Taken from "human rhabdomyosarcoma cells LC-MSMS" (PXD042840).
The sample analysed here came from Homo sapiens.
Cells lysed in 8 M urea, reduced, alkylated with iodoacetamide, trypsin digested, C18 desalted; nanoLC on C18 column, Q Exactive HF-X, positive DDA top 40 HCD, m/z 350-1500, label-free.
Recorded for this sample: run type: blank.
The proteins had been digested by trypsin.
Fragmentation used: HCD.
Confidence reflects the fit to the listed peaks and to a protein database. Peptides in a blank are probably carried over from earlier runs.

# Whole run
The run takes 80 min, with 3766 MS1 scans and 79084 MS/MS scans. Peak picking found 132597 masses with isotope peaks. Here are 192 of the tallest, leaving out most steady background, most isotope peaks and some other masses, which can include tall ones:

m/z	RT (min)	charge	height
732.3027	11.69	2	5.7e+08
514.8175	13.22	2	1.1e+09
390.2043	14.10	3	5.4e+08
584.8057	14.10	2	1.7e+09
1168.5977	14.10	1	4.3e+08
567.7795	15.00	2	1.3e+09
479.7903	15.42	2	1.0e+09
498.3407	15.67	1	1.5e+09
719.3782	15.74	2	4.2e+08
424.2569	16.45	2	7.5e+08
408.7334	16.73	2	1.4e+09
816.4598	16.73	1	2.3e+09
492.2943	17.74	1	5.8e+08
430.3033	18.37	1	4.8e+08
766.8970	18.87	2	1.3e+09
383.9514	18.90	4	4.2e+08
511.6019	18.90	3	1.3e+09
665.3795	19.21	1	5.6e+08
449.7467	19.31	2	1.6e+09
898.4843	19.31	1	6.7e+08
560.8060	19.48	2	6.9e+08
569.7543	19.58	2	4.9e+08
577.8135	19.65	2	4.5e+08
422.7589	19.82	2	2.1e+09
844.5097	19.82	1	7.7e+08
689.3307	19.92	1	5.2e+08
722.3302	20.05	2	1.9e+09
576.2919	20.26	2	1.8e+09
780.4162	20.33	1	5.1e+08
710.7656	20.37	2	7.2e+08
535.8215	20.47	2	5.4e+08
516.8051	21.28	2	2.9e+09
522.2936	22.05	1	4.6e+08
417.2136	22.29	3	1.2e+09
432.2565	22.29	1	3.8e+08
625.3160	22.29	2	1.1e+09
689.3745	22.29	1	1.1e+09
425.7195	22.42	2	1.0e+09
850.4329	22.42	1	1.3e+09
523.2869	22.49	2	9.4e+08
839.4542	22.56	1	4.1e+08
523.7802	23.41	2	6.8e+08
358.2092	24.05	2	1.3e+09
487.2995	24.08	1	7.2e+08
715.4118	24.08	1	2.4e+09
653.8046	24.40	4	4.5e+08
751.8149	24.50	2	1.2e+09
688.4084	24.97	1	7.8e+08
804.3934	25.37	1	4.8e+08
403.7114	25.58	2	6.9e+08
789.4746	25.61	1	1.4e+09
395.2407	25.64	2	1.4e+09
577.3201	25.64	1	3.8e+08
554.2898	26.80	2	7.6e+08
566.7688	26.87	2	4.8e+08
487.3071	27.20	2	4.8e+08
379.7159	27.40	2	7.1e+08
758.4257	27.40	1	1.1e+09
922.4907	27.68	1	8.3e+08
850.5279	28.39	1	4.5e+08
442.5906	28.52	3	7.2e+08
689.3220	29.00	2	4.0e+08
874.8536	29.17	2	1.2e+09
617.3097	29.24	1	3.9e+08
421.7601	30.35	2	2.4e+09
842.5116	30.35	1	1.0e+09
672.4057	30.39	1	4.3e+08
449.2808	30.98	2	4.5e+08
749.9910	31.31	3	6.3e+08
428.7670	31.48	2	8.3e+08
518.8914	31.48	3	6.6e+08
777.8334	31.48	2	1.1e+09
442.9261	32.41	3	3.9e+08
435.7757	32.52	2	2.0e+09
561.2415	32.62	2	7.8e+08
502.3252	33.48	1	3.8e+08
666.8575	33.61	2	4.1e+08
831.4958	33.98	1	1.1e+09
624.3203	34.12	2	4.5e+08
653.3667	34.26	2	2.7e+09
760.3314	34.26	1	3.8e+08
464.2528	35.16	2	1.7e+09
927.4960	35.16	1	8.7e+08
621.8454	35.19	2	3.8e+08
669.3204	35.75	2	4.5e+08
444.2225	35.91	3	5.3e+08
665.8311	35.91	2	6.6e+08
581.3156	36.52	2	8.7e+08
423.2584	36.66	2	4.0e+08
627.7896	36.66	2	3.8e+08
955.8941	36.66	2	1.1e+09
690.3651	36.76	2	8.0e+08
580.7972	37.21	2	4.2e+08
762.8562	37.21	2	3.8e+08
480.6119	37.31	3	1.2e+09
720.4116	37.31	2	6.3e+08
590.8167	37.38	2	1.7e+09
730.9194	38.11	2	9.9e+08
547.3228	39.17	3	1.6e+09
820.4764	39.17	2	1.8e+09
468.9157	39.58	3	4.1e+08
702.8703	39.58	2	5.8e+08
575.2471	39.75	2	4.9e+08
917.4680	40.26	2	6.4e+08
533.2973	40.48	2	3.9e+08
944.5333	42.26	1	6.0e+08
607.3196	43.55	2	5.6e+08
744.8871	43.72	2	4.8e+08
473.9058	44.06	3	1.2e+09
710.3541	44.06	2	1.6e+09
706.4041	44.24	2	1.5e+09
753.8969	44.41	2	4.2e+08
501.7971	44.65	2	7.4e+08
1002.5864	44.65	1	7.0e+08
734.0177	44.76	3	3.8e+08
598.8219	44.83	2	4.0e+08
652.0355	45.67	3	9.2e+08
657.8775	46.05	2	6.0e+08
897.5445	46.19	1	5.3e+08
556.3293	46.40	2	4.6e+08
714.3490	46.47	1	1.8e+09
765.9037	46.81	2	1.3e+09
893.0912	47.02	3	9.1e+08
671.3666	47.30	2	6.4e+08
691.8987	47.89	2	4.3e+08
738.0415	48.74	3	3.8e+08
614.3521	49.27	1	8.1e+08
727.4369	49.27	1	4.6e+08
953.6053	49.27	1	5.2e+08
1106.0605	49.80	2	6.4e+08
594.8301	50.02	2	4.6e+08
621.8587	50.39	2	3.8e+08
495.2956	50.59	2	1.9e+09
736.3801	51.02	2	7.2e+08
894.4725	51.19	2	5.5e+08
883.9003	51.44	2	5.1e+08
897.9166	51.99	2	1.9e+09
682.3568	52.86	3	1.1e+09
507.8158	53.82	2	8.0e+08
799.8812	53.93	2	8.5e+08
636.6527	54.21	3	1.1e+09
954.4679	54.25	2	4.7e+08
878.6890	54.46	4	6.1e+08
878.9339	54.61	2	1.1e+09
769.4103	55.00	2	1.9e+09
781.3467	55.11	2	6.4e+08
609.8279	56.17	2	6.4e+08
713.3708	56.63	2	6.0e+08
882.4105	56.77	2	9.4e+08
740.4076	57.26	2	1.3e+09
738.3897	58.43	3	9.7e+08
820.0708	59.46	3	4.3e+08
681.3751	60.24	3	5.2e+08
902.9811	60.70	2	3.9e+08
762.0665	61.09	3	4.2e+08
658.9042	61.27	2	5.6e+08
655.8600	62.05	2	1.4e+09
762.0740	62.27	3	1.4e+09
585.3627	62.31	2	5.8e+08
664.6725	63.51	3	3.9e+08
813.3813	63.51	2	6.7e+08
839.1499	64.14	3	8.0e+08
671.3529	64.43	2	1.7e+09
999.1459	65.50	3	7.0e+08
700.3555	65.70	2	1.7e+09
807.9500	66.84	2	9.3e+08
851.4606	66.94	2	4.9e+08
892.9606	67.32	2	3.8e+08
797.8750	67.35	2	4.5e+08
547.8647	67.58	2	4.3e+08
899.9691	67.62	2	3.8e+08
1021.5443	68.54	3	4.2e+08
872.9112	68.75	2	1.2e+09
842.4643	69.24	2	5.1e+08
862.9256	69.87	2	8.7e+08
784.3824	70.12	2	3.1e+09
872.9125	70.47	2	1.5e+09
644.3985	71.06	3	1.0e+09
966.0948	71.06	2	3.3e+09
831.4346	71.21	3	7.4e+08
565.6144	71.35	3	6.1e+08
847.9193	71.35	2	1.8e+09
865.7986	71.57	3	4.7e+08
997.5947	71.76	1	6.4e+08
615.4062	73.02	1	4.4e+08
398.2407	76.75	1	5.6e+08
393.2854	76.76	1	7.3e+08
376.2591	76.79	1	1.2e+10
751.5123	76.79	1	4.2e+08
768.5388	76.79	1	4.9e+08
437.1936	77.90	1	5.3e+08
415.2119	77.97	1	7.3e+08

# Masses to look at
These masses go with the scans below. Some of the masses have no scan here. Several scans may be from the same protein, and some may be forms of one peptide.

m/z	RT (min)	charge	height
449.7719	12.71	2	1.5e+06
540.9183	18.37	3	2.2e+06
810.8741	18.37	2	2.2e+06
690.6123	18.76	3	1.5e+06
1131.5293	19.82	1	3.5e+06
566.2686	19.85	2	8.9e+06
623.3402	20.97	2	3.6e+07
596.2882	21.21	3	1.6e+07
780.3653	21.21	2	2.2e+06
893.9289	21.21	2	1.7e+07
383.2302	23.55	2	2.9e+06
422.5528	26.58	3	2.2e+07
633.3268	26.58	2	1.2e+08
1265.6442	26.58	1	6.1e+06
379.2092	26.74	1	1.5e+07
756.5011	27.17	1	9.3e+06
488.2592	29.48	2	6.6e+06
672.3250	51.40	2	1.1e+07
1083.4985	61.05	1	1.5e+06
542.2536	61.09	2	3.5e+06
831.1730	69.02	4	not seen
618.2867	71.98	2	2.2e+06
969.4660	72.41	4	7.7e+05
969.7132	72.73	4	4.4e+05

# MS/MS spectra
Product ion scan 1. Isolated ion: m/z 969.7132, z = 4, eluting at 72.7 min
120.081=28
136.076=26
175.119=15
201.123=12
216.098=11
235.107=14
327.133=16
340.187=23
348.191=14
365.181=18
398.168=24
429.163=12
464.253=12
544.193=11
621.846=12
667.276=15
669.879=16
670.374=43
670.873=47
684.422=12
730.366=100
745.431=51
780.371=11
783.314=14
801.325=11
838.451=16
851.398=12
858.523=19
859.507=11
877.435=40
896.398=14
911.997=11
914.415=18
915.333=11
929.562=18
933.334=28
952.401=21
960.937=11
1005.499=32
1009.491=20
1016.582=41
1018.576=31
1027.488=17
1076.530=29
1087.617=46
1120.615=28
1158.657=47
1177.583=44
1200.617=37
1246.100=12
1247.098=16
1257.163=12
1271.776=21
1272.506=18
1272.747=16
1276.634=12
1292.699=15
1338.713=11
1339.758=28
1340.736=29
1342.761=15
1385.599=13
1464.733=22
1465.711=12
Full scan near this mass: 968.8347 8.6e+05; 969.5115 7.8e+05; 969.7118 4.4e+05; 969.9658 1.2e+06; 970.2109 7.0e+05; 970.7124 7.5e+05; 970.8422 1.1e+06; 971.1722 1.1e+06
Proposed peptide: VTEDEN[+0.9840]DEPIEIPSEDDGTVLLSTVTAQFPGAC[+57.0215]GLR
ID confidence: leaning
Other contenders: none found
Source protein: TAR DNA-binding protein 43 (TARDBP, Q13148), if the peptide is right
Peak identities: 730.366 y(7); 1177.583 y(11); 877.435 y(8); 1005.499 y(9); 1076.530 y(10); 933.334 b(8); 120.081 immonium F; 340.187 int(EPI); 1464.733 y(14); 1272.506 b(11); 175.119 y(1); 1385.599 b(12); 201.123 b(2); 429.163 int(PSED); 1246.100 y(24)++; 1276.634 y(12); 915.333 b(8)-H2O; 544.193 int(PSEDD)

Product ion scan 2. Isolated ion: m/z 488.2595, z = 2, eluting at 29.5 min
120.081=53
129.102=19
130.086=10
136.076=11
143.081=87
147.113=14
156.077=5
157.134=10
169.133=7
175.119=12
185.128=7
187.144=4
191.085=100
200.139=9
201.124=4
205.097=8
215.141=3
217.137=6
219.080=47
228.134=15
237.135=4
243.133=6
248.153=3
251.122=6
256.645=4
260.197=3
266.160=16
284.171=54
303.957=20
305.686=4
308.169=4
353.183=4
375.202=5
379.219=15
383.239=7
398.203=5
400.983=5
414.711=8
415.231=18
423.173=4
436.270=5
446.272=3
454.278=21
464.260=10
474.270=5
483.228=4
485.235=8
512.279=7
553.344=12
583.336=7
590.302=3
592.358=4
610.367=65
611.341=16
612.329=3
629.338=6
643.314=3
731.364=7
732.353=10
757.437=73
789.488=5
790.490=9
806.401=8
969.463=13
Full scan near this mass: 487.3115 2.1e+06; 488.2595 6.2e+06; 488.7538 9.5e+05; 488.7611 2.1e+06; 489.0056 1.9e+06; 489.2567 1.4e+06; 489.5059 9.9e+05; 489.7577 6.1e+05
Proposed peptide: SMFGVAVHK
ID confidence: confident
Other contenders: none found
Source protein: Kelch-like protein 41 (KLHL41, O60662)
Peak identities: 191.085 a(2); 757.437 y(7); 610.367 y(6); 284.171 y(2); 120.081 immonium F; 219.080 b(2); 454.278 y(4); 129.102 y(1)-H2O; 266.160 y(2)-H2O; 379.219 y(7)++; 228.134 int(GVA); 147.113 y(1); 553.344 y(5); 130.086 y(1)-NH3; 205.097 int(FG); 383.239 y(3); 375.202 int(FGVA); 308.169 int(AVH); 423.173 b(4); 305.686 y(6)++; 237.135 int(VH)

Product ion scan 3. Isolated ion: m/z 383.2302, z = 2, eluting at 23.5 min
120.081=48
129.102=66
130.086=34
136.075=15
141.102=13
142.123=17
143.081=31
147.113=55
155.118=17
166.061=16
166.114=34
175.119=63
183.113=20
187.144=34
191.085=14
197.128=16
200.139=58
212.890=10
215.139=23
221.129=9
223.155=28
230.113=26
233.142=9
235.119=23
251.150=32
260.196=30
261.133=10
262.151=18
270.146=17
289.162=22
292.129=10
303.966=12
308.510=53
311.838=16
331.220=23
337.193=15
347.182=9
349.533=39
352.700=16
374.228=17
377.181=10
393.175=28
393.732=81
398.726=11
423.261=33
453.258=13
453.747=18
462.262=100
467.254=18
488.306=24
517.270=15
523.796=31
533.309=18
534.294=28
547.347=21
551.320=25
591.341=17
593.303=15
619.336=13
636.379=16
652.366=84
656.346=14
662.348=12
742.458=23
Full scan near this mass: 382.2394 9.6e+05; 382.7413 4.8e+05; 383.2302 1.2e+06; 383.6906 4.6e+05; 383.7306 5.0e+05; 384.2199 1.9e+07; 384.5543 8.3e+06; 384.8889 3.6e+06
Proposed peptide: FASSLLK
ID confidence: tentative
Other contenders: FTSGIIK, doubtful
Source protein: Uncharacterized protein C4orf54 (C4orf54, D6RIA3), if the peptide is right
Peak identities under the best match: 129.102 y(1)-H2O; 147.113 y(1); 120.081 immonium F; 130.086 y(1)-NH3; 260.196 y(2); 393.175 b(4); 547.347 y(5); 374.228 prec-H2O++; 619.336 b(6)

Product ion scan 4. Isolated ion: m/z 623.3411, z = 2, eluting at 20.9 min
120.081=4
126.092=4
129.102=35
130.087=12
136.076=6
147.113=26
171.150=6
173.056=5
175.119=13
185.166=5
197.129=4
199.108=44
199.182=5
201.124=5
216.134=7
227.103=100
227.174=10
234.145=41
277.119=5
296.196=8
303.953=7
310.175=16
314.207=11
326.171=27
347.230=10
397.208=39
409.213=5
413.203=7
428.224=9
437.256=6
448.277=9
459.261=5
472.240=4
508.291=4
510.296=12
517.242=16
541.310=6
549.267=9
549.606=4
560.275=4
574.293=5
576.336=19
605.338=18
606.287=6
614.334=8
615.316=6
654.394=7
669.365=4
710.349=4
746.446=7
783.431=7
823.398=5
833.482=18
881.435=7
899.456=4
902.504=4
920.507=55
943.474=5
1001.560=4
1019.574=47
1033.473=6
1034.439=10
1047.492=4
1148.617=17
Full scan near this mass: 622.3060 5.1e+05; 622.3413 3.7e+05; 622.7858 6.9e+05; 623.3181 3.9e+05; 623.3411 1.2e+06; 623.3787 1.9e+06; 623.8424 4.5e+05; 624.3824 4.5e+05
Proposed peptide: PEVSSK[+42.0106]GATISK
ID confidence: confident
Other contenders: none found
Source protein: Histone H2B type 1-A (H2BC1, Q96A08)
Peak identities: 227.103 b(2); 920.507 y(9); 1019.574 y(10); 199.108 a(2); 234.145 y(2); 129.102 y(1)-H2O; 326.171 b(3); 147.113 y(1); 576.336 y(6); 833.482 y(8); 1148.617 y(11); 510.296 y(10)++; 130.087 y(1)-NH3; 347.230 y(3); 448.277 y(4); 614.334 prec-H2O++; 746.446 y(7); 216.134 y(2)-H2O; 881.435 b(9)-H2O; 413.203 b(4); 201.124 int(IS); 126.092 immonium K(ac)-NH3; 1001.560 y(10)-H2O; 899.456 b(9); 902.504 y(9)-H2O

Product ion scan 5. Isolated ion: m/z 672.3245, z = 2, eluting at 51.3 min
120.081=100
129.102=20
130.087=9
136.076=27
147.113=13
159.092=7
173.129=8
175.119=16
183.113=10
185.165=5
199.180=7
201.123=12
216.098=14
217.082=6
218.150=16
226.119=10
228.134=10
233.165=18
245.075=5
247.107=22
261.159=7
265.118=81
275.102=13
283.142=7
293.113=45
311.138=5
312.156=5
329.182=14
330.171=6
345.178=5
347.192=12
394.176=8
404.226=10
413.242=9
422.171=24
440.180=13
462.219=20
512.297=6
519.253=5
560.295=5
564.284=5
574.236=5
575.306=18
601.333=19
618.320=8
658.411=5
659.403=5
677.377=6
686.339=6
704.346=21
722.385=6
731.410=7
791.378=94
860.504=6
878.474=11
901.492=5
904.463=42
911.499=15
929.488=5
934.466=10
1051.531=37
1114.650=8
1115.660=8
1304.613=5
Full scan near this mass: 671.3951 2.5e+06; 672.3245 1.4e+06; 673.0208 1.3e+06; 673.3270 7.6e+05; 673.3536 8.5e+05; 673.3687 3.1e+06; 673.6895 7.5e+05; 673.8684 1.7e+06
Proposed peptide: EYFLSEIDEAK
ID confidence: confident
Other contenders: none found
Source protein: Kelch-like protein 41 (KLHL41, O60662)
Peak identities: 120.081 immonium F; 791.378 y(7); 265.118 a(2); 293.113 b(2); 904.463 y(8); 1051.531 y(9); 136.076 immonium Y; 422.171 b(3)-H2O; 704.346 y(6); 129.102 y(1)-H2O; 462.219 y(4); 575.306 y(5); 233.165 int(FL-CO); 218.150 y(2); 329.182 y(3)-H2O; 147.113 y(1); 275.102 b(2)-H2O; 440.180 b(3); 201.123 y(2)-NH3; 347.192 y(3); 130.087 y(1)-NH3; 261.159 int(FL); 283.142 int(YF-CO); 686.339 y(6)-H2O; 217.082 int(SE); 311.138 int(YF); 245.075 int(DE)

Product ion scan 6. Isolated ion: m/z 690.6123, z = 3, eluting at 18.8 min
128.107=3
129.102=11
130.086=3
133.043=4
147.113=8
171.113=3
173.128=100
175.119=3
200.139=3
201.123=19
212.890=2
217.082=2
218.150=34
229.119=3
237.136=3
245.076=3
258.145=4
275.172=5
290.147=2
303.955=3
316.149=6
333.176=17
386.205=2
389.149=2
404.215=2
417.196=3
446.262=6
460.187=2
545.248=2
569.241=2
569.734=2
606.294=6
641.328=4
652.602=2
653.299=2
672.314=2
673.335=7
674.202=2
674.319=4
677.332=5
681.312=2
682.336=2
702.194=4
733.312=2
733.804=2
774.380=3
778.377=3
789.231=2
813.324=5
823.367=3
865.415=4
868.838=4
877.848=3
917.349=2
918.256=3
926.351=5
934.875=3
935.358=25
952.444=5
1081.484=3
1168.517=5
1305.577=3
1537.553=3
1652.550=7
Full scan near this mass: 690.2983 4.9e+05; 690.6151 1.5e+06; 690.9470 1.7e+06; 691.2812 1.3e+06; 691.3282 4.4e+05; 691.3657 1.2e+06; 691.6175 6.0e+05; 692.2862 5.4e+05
Proposed peptide: SLDEC[+57.0215]C[+57.0215]HSESSTAC[+57.0215]LN[+0.9840]AK
ID confidence: confident
Other contenders: none found
Source protein: Vitamin D-binding protein (GC, Q3MHN5, Bos taurus), a common contaminant
Peak identities: 173.128 a(2); 218.150 y(2); 935.358 y(16)++; 201.123 b(2); 333.176 y(3); 129.102 y(1)-H2O; 147.113 y(1); 606.294 y(5); 446.262 y(4); 316.149 b(3); 813.324 y(14)++; 677.332 y(6); 926.351 y(16)-H2O++; 1168.517 y(11); 952.444 y(9); 865.415 y(8); 133.043 immonium C(cam); 868.838 y(15)-H2O++; 877.848 y(15)++; 778.377 y(7); 130.086 y(1)-NH3; 245.076 int(DE); 1305.577 y(12); 229.119 int(LD); 200.139 y(2)-H2O; 1081.484 y(10); 389.149 int(C[+57.0215]LN[+0.9840]); 653.299 y(12)++; 217.082 int(SE); 460.187 int(AC[+57.0215]LN[+0.9840]); 733.312 y(13)++

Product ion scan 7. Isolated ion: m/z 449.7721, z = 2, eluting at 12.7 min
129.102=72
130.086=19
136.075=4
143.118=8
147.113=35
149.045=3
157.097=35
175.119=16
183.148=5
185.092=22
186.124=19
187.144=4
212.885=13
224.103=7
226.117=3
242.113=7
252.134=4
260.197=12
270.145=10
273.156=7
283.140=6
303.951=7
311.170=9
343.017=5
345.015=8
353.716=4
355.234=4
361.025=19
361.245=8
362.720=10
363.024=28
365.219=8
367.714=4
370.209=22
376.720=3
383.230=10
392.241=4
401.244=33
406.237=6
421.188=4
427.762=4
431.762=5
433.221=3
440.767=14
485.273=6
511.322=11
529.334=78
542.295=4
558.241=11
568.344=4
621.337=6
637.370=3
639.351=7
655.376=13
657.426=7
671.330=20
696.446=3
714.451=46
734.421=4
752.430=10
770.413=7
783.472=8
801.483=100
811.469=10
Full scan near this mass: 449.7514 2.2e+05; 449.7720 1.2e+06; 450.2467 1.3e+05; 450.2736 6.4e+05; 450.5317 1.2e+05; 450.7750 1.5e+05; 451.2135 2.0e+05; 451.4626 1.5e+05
Proposed peptide: PSGKPATLK
ID confidence: confident
Other contenders: none found
Source protein: DNA repair nuclease/redox regulator APEX1 (APEX1, P27695)
Peak identities: 801.483 y(8); 529.334 y(5); 129.102 y(1)-H2O; 714.451 y(7); 147.113 y(1); 157.097 a(2); 401.244 y(8)++; 185.092 b(2); 370.209 b(4); 186.124 int(GK); 130.086 y(1)-NH3; 440.767 prec-H2O++; 260.197 y(2); 511.322 y(5)-H2O; 270.145 int(PAT); 383.230 int(PATL); 752.430 b(8); 311.170 b(7)-H2O++; 361.245 y(3); 783.472 y(8)-H2O; 639.351 b(7); 242.113 b(3); 273.156 int(SGK); 224.103 b(3)-H2O; 657.426 y(6); 621.337 b(7)-H2O; 392.241 y(8)-H2O++; 367.714 b(8)-H2O++; 734.421 b(8)-H2O; 252.134 int(PAT-H2O); 696.446 y(7)-H2O; 376.720 b(8)++

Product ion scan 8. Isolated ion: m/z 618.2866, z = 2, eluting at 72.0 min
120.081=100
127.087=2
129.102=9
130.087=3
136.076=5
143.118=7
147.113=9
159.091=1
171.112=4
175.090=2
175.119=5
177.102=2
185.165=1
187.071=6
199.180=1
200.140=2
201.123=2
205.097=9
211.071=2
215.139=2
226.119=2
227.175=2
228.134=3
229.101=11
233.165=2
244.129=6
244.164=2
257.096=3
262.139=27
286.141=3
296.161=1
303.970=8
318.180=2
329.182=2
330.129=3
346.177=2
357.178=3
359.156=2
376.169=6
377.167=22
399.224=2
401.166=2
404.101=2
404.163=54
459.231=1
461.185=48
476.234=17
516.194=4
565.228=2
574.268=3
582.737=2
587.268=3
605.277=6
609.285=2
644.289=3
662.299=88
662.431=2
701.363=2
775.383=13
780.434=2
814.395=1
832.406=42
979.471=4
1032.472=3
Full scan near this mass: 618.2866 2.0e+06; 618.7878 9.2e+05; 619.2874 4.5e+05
Proposed peptide: C[+39.9949]LFGLGEVDDK
ID confidence: leaning
Other contenders: none found
Source protein: Kelch-like protein 41 (KLHL41, O60662), if the peptide is right
Peak identities: 120.081 immonium F; 662.299 y(6); 404.163 b(3); 461.185 b(4); 832.406 y(8); 262.139 y(2); 377.167 y(3); 476.234 y(4); 775.383 y(7); 229.101 a(2); 147.113 y(1); 205.097 int(FG); 129.102 y(1)-H2O; 143.118 int(GL-CO); 244.129 y(2)-H2O; 187.071 int(GE); 376.169 a(3); 605.277 y(5); 979.471 y(9); 171.112 int(GL); 330.129 int(VDD); 130.087 y(1)-NH3; 286.141 int(GEV); 228.134 int(GLG); 574.268 b(5); 644.289 y(6)-H2O; 257.096 b(2); 357.178 int(GLGE); 587.268 y(5)-H2O; 177.102 int(FG-CO); 318.180 int(LFG); 401.166 int(GEVD); 359.156 y(3)-H2O; 609.285 prec-H2O++; 399.224 int(LGEV); 814.395 y(8)-H2O

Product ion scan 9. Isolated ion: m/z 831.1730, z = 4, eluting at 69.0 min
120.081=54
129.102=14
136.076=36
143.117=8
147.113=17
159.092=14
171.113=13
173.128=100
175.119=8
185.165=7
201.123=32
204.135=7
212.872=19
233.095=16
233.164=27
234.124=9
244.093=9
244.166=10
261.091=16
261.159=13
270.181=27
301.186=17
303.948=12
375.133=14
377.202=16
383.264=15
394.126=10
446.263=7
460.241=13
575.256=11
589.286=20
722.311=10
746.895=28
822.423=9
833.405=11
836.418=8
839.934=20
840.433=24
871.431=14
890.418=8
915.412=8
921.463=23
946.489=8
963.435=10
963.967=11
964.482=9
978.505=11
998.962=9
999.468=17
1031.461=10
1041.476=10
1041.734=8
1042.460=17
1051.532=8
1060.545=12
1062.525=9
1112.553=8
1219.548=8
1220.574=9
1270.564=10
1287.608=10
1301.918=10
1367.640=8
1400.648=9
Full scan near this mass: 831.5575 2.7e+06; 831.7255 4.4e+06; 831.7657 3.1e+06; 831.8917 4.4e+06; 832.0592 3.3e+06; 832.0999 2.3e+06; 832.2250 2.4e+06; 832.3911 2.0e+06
Proposed peptide: RRPVVVEPISDEDWYLFC[+57.0215]GDTVEILEGK
ID confidence: fairly confident
Other contenders: none found
Source protein: Large ribosomal subunit protein uL24m (MRPL24, Q96A35)
Peak identities: 120.081 immonium F; 136.076 immonium Y; 746.895 b(13)++; 840.433 b(14)++ isotope; 921.463 b(15)++; 839.934 b(14)++; 147.113 y(1); 129.102 y(1)-H2O; 159.092 immonium W; 1060.545 y(10); 963.967 y(16)-H2O++; 1220.574 y(11); 1051.532 b(17)++; 1367.640 y(12); 446.263 y(4); 204.135 y(2)

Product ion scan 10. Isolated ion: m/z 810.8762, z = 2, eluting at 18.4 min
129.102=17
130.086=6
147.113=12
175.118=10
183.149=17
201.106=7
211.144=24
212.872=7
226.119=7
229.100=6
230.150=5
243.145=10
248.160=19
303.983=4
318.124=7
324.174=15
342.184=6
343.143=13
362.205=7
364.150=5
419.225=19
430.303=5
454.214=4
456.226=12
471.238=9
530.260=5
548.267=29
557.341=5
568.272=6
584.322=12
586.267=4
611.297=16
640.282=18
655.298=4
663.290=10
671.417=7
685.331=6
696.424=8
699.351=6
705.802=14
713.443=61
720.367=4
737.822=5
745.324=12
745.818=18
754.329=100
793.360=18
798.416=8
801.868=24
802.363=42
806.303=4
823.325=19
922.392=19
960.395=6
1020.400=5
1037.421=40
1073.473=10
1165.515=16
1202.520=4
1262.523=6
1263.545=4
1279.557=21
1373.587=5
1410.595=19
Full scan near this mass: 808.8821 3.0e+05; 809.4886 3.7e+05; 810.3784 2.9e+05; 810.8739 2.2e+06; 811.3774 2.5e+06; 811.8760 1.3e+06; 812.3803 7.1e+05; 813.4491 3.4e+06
Proposed peptide: LPMNKDVC[+57.0215]DEGNTK
ID confidence: confident
Other contenders: none found
Source protein: Vitamin D-binding protein (GC, Q3MHN5, Bos taurus), a common contaminant
Peak identities: 754.329 y(13)++; 802.363 prec-NH3++; 1037.421 y(9); 548.267 y(5); 801.868 prec-H2O++; 211.144 b(2); 1279.557 y(11); 419.225 y(4); 248.160 y(2); 823.325 y(7); 1410.595 y(12); 922.392 y(8); 640.282 y(11)++; 745.818 y(13)-NH3++; 183.149 a(2); 129.102 y(1)-H2O; 1165.515 y(10); 324.174 b(3)-H2O; 705.802 y(12)++; 343.143 int(PMN); 456.226 b(4); 745.324 y(13)-H2O++; 584.322 b(5); 147.113 y(1); 1073.473 b(9); 663.290 y(6); 243.145 int(NK); 471.238 int(PMNK); 798.416 b(7); 201.106 int(PM-CO); 362.205 y(3); 699.351 b(6); 342.184 b(3); 229.100 int(PM); 685.331 int(PMNKDV); 130.086 y(1)-NH3; 1262.523 y(11)-NH3; 737.822 b(13)++; 230.150 y(2)-H2O; 530.260 y(5)-H2O; 1373.587 b(12); 1020.400 y(9)-NH3; 586.267 int(PMNKD); 806.303 y(7)-NH3; 1202.520 b(10)

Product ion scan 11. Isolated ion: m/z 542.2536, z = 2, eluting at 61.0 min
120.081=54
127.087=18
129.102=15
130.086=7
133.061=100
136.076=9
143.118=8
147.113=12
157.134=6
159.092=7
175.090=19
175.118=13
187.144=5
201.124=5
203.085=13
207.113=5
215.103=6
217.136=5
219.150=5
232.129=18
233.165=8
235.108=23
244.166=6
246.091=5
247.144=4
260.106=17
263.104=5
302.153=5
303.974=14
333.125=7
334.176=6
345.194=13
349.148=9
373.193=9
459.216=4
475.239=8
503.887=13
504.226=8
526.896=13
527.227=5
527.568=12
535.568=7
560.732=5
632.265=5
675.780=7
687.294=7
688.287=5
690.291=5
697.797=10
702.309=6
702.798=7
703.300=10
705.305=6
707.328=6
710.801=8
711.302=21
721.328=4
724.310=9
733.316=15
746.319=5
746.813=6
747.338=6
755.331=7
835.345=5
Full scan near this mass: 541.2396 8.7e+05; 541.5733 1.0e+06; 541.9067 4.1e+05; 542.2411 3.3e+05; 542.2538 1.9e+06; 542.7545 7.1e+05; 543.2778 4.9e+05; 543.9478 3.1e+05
Proposed peptide: AMGIMNSFVN
ID confidence: confident
Other contenders: none found
Source protein: Histone H2B type 1-H (H2BC9, Q93079) (or a close relative)
Peak identities: 133.061 y(1); 120.081 immonium F; 235.108 int(SF); 175.090 a(2); 232.129 y(2); 260.106 b(3); 345.194 a(4); 203.085 b(2); 373.193 b(4); 349.148 int(NSF); 504.226 b(5); 333.125 int(MNS); 687.294 b(7)-H2O; 215.103 y(2)-NH3; 705.305 b(7); 334.176 int(SFV); 246.091 int(MN); 219.150 int(FV-CO); 302.153 int(MGI); 207.113 int(SF-CO); 835.345 b(8)-NH3; 247.144 int(FV)

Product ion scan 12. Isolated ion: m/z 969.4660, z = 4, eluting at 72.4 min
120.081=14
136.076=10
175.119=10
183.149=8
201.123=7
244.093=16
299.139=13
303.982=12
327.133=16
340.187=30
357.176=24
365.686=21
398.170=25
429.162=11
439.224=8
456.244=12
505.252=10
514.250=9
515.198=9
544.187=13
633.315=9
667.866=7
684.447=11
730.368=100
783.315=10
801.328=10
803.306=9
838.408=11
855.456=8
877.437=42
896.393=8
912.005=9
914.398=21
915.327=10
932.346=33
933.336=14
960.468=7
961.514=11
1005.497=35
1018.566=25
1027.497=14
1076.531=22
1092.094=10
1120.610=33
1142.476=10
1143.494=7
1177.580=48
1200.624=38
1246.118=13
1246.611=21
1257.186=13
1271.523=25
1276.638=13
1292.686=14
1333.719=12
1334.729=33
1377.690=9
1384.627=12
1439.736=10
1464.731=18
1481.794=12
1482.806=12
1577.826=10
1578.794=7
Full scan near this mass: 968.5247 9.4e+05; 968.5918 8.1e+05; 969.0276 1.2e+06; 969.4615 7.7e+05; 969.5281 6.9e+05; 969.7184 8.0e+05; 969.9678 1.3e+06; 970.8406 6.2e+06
Proposed peptide: VTEDENDEPIEIPSEDDGTVLLSTVTAQFPGAC[+57.0215]GLR
ID confidence: confident
Other contenders: none found
Source protein: TAR DNA-binding protein 43 (TARDBP, Q13148)
Peak identities: 730.368 y(7); 1177.580 y(11); 877.437 y(8); 1005.497 y(9); 932.346 b(8); 340.187 int(EPI); 1271.523 b(11); 357.176 y(7)-NH3++; 1076.531 y(10); 1246.611 y(24)++ isotope; 365.686 y(7)++; 1464.731 y(14); 244.093 int(EN); 120.081 immonium F; 544.187 int(PSEDD); 1276.638 y(12); 1246.118 y(24)++; 1384.627 b(12); 429.162 int(PSED); 175.119 y(1); 1142.476 b(10); 915.327 b(8)-NH3; 1577.826 y(15); 505.252 y(4); 803.306 b(7); 1377.690 y(13); 633.315 y(6); 439.224 y(8)++; 201.123 b(2)

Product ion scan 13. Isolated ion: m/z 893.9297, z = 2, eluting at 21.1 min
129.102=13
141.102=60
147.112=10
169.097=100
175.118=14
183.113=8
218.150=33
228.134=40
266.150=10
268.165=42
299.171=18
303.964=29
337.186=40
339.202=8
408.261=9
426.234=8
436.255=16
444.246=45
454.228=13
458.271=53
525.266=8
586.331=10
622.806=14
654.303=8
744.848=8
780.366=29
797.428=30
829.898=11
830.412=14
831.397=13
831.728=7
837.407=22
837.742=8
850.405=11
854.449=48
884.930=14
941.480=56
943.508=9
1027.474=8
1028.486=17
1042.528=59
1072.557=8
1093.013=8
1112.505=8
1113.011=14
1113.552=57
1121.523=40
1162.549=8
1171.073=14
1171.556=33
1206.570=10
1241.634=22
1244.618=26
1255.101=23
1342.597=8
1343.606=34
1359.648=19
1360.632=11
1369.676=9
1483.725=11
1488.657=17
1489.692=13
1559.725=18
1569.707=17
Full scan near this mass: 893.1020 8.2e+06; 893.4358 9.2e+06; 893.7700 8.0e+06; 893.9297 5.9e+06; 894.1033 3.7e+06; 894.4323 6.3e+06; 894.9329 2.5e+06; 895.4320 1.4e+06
Proposed peptide: GAVAEDGDELRTEPEAK
ID confidence: confident
Other contenders: none found
Source protein: DNA repair nuclease/redox regulator APEX1 (APEX1, P27695)
Peak identities: 444.246 y(4); 228.134 b(3); 1343.606 b(13); 218.150 y(2); 780.366 y(14)++; 1244.618 y(11); 1359.648 y(12); 1559.725 y(14); 299.171 b(4); 1569.707 b(15); 1488.657 y(13); 622.806 y(11)++; 884.930 prec-H2O++; 129.102 y(1)-H2O; 829.898 y(15)++; 147.112 y(1); 943.508 y(8); 426.234 y(4)-H2O; 744.848 y(13)++; 1342.597 y(12)-NH3; 1072.557 y(9)

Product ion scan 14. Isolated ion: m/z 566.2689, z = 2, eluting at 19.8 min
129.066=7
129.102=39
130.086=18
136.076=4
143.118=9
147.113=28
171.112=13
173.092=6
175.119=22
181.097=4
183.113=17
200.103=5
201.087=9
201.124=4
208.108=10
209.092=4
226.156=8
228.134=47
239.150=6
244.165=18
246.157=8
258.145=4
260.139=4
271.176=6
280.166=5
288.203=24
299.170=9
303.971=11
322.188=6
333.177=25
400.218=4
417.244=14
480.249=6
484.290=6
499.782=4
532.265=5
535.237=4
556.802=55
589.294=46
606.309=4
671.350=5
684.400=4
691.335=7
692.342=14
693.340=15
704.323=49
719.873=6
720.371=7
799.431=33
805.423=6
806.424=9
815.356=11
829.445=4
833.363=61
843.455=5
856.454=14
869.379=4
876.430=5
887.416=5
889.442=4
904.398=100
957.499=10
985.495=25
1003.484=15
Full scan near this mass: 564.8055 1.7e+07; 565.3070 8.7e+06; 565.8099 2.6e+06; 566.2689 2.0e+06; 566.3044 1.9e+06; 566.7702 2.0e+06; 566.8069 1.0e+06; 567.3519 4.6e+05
Relative to scan 13, this peptide measures about 655.32 Da lighter. Shared peaks include scan 13's b(3) and b(4). Moved by the same mass: that scan's y(9) to 417.244 (y(3) here), y(11) to 589.294 (y(5) here), y(12) to 704.323 (y(6) here), y(14) to 904.398 (y(8) here).
Proposed peptide: GAVAEDGDELR
ID confidence: confident
Other contenders: none found
Source protein: DNA repair nuclease/redox regulator APEX1 (APEX1, P27695)
Peak identities: 904.398 y(8); 833.363 y(7); 704.323 y(6); 228.134 b(3); 589.294 y(5); 288.203 y(2); 175.119 y(1); 417.244 y(3); 171.112 int(AV); 815.356 y(7)-H2O; 143.118 int(AV-CO); 299.170 b(4); 201.087 int(AE); 129.066 b(2); 271.176 y(2)-NH3; 173.092 int(AE-CO); 532.265 y(4); 400.218 y(3)-NH3

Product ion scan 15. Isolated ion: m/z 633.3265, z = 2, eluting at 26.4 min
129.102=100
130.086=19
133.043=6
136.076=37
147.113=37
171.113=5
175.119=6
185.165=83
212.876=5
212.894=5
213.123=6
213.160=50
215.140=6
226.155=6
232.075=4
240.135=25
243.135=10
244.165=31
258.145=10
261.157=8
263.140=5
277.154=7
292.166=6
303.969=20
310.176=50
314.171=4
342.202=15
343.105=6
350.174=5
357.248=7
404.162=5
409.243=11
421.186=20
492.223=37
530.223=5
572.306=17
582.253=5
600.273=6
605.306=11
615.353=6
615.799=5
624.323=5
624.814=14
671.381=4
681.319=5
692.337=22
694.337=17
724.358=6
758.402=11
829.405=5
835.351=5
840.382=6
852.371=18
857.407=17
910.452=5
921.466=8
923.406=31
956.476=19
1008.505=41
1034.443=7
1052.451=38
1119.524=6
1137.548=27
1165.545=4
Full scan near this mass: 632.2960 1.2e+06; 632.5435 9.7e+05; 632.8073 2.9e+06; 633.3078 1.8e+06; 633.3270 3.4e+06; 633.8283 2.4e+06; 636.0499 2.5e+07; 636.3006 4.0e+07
Proposed peptide: KESYSVYVYK
ID confidence: confident
Other contenders: none found
Source protein: Histone H2B type 1-H (H2BC9, Q93079) (or a close relative)
Peak identities: 129.102 y(1)-H2O; 310.176 y(2); 1008.505 y(8); 147.113 y(1); 136.076 immonium Y; 1137.548 y(9); 240.135 b(2)-H2O; 956.476 b(8); 130.086 y(1)-NH3; 572.306 y(4); 857.407 b(7); 694.337 b(6); 624.814 prec-NH3++; 409.243 y(3); 758.402 y(6); 258.145 b(2); 921.466 y(7); 1119.524 b(9); 292.166 y(2)-H2O; 840.382 b(7)-NH3; 829.405 a(7); 624.323 prec-H2O++; 671.381 y(5)

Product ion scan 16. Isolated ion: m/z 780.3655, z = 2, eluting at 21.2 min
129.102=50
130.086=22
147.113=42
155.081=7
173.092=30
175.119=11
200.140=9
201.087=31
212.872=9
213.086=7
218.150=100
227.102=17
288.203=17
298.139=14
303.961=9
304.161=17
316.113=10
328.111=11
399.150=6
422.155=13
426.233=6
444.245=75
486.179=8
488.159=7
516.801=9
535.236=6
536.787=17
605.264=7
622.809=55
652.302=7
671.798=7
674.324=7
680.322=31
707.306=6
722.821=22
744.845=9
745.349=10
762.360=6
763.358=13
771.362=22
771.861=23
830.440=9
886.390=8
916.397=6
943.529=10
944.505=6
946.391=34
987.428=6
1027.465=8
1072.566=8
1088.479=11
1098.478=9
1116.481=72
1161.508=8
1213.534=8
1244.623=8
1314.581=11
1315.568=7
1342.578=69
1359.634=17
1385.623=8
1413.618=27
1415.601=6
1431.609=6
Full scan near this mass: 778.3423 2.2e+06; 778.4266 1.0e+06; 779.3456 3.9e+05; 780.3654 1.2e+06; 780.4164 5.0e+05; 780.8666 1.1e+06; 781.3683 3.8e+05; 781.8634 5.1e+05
Relative to scan 13, this peptide measures about 227.13 Da lighter. The two peak together, so the shorter may have broken off the longer in the ion source. The peaks in common include scan 13's y(2), y(4), y(8), y(9), y(11), y(11)++, y(12) and y(13)++. Shifted by that mass: scan 13's b(13) to 1116.481 (b(10) here), b(15) to 1342.578 (b(12) here).
Proposed peptide: AEDGDELRTEPEAK
ID confidence: confident
Other contenders: none found
Source protein: DNA repair nuclease/redox regulator APEX1 (APEX1, P27695)
Peak identities: 218.150 y(2); 444.245 y(4); 1116.481 b(10); 1342.578 b(12); 622.809 y(11)++; 129.102 y(1)-H2O; 147.113 y(1); 201.087 b(2); 680.322 y(12)++; 173.092 a(2); 1413.618 b(13); 771.861 prec-H2O++ isotope; 130.086 y(1)-NH3; 771.362 prec-H2O++; 536.787 y(9)++; 1359.634 y(12); 227.102 int(EP); 298.139 int(PEA); 1314.581 a(12); 1088.479 a(10); 943.529 y(8); 316.113 b(3); 745.349 y(13)++ isotope; 200.140 y(2)-H2O; 744.845 y(13)++; 1098.478 b(10)-H2O; 830.440 y(7); 1072.566 y(9); 1244.623 y(11); 886.390 b(8); 1213.534 b(11); 1385.623 a(13); 488.159 b(5); 671.798 b(12)++; 426.233 y(4)-H2O; 987.428 b(9); 707.306 b(13)++

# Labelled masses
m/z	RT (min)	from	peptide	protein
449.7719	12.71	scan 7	PSGKPATLK	APEX1
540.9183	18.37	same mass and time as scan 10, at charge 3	LPMNKDVC[+57.0215]DEGNTK	GC of Bos taurus, a contaminant
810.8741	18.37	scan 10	LPMNKDVC[+57.0215]DEGNTK	GC of Bos taurus, a contaminant
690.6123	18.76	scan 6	SLDEC[+57.0215]C[+57.0215]HSESSTAC[+57.0215]LN[+0.9840]AK	GC of Bos taurus, a contaminant
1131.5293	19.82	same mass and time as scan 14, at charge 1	GAVAEDGDELR	APEX1
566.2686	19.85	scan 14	GAVAEDGDELR	APEX1
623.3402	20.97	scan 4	PEVSSK[+42.0106]GATISK	H2BC1
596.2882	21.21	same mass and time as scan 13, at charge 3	GAVAEDGDELRTEPEAK	APEX1
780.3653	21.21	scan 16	AEDGDELRTEPEAK	APEX1
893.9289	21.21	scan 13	GAVAEDGDELRTEPEAK	APEX1
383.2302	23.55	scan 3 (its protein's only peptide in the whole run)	FASSLLK (only a guess)	C4orf54, if the peptide is right (rests on one peptide)
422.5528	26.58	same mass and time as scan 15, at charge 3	KESYSVYVYK	H2BC9 (or a close relative)
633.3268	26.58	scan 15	KESYSVYVYK	H2BC9 (or a close relative)
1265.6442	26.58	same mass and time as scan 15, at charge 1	KESYSVYVYK	H2BC9 (or a close relative)
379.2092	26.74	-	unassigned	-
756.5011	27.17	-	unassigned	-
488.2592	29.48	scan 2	SMFGVAVHK	KLHL41
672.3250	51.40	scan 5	EYFLSEIDEAK	KLHL41
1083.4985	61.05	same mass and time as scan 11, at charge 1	AMGIMNSFVN	H2BC9 (or a close relative)
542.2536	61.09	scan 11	AMGIMNSFVN	H2BC9 (or a close relative)
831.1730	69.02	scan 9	RRPVVVEPISDEDWYLFC[+57.0215]GDTVEILEGK	MRPL24
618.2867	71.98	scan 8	C[+39.9949]LFGLGEVDDK (uncertain)	KLHL41, if the peptide is right
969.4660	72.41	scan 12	VTEDENDEPIEIPSEDDGTVLLSTVTAQFPGAC[+57.0215]GLR	TARDBP
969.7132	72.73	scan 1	VTEDEN[+0.9840]DEPIEIPSEDDGTVLLSTVTAQFPGAC[+57.0215]GLR (uncertain)	TARDBP, if the peptide is right

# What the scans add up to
- Scans 2 and 5: 2 peptides of Kelch-like protein 41 (KLHL41, O60662). These scans cover residues 60-70 and 486-494 of its 606 residues. Scan 8 may belong here too.
- Scans 6 and 10: 2 peptides of Vitamin D-binding protein (GC, Q3MHN5, Bos taurus), a common contaminant. These scans cover residues 327-340 and 370-387 of its 474 residues.
- Scans 7, 13, 14 and 16: 4 peptides of DNA repair nuclease/redox regulator APEX1 (APEX1, P27695). These scans cover residues 8-24 and 55-63 of its 318 residues.
- Scans 11 and 15: 2 peptides of Histone H2B type 1-H (H2BC9, Q93079). These scans cover residues 35-44 and 59-68 of its 126 residues. Each could also come from a close relative.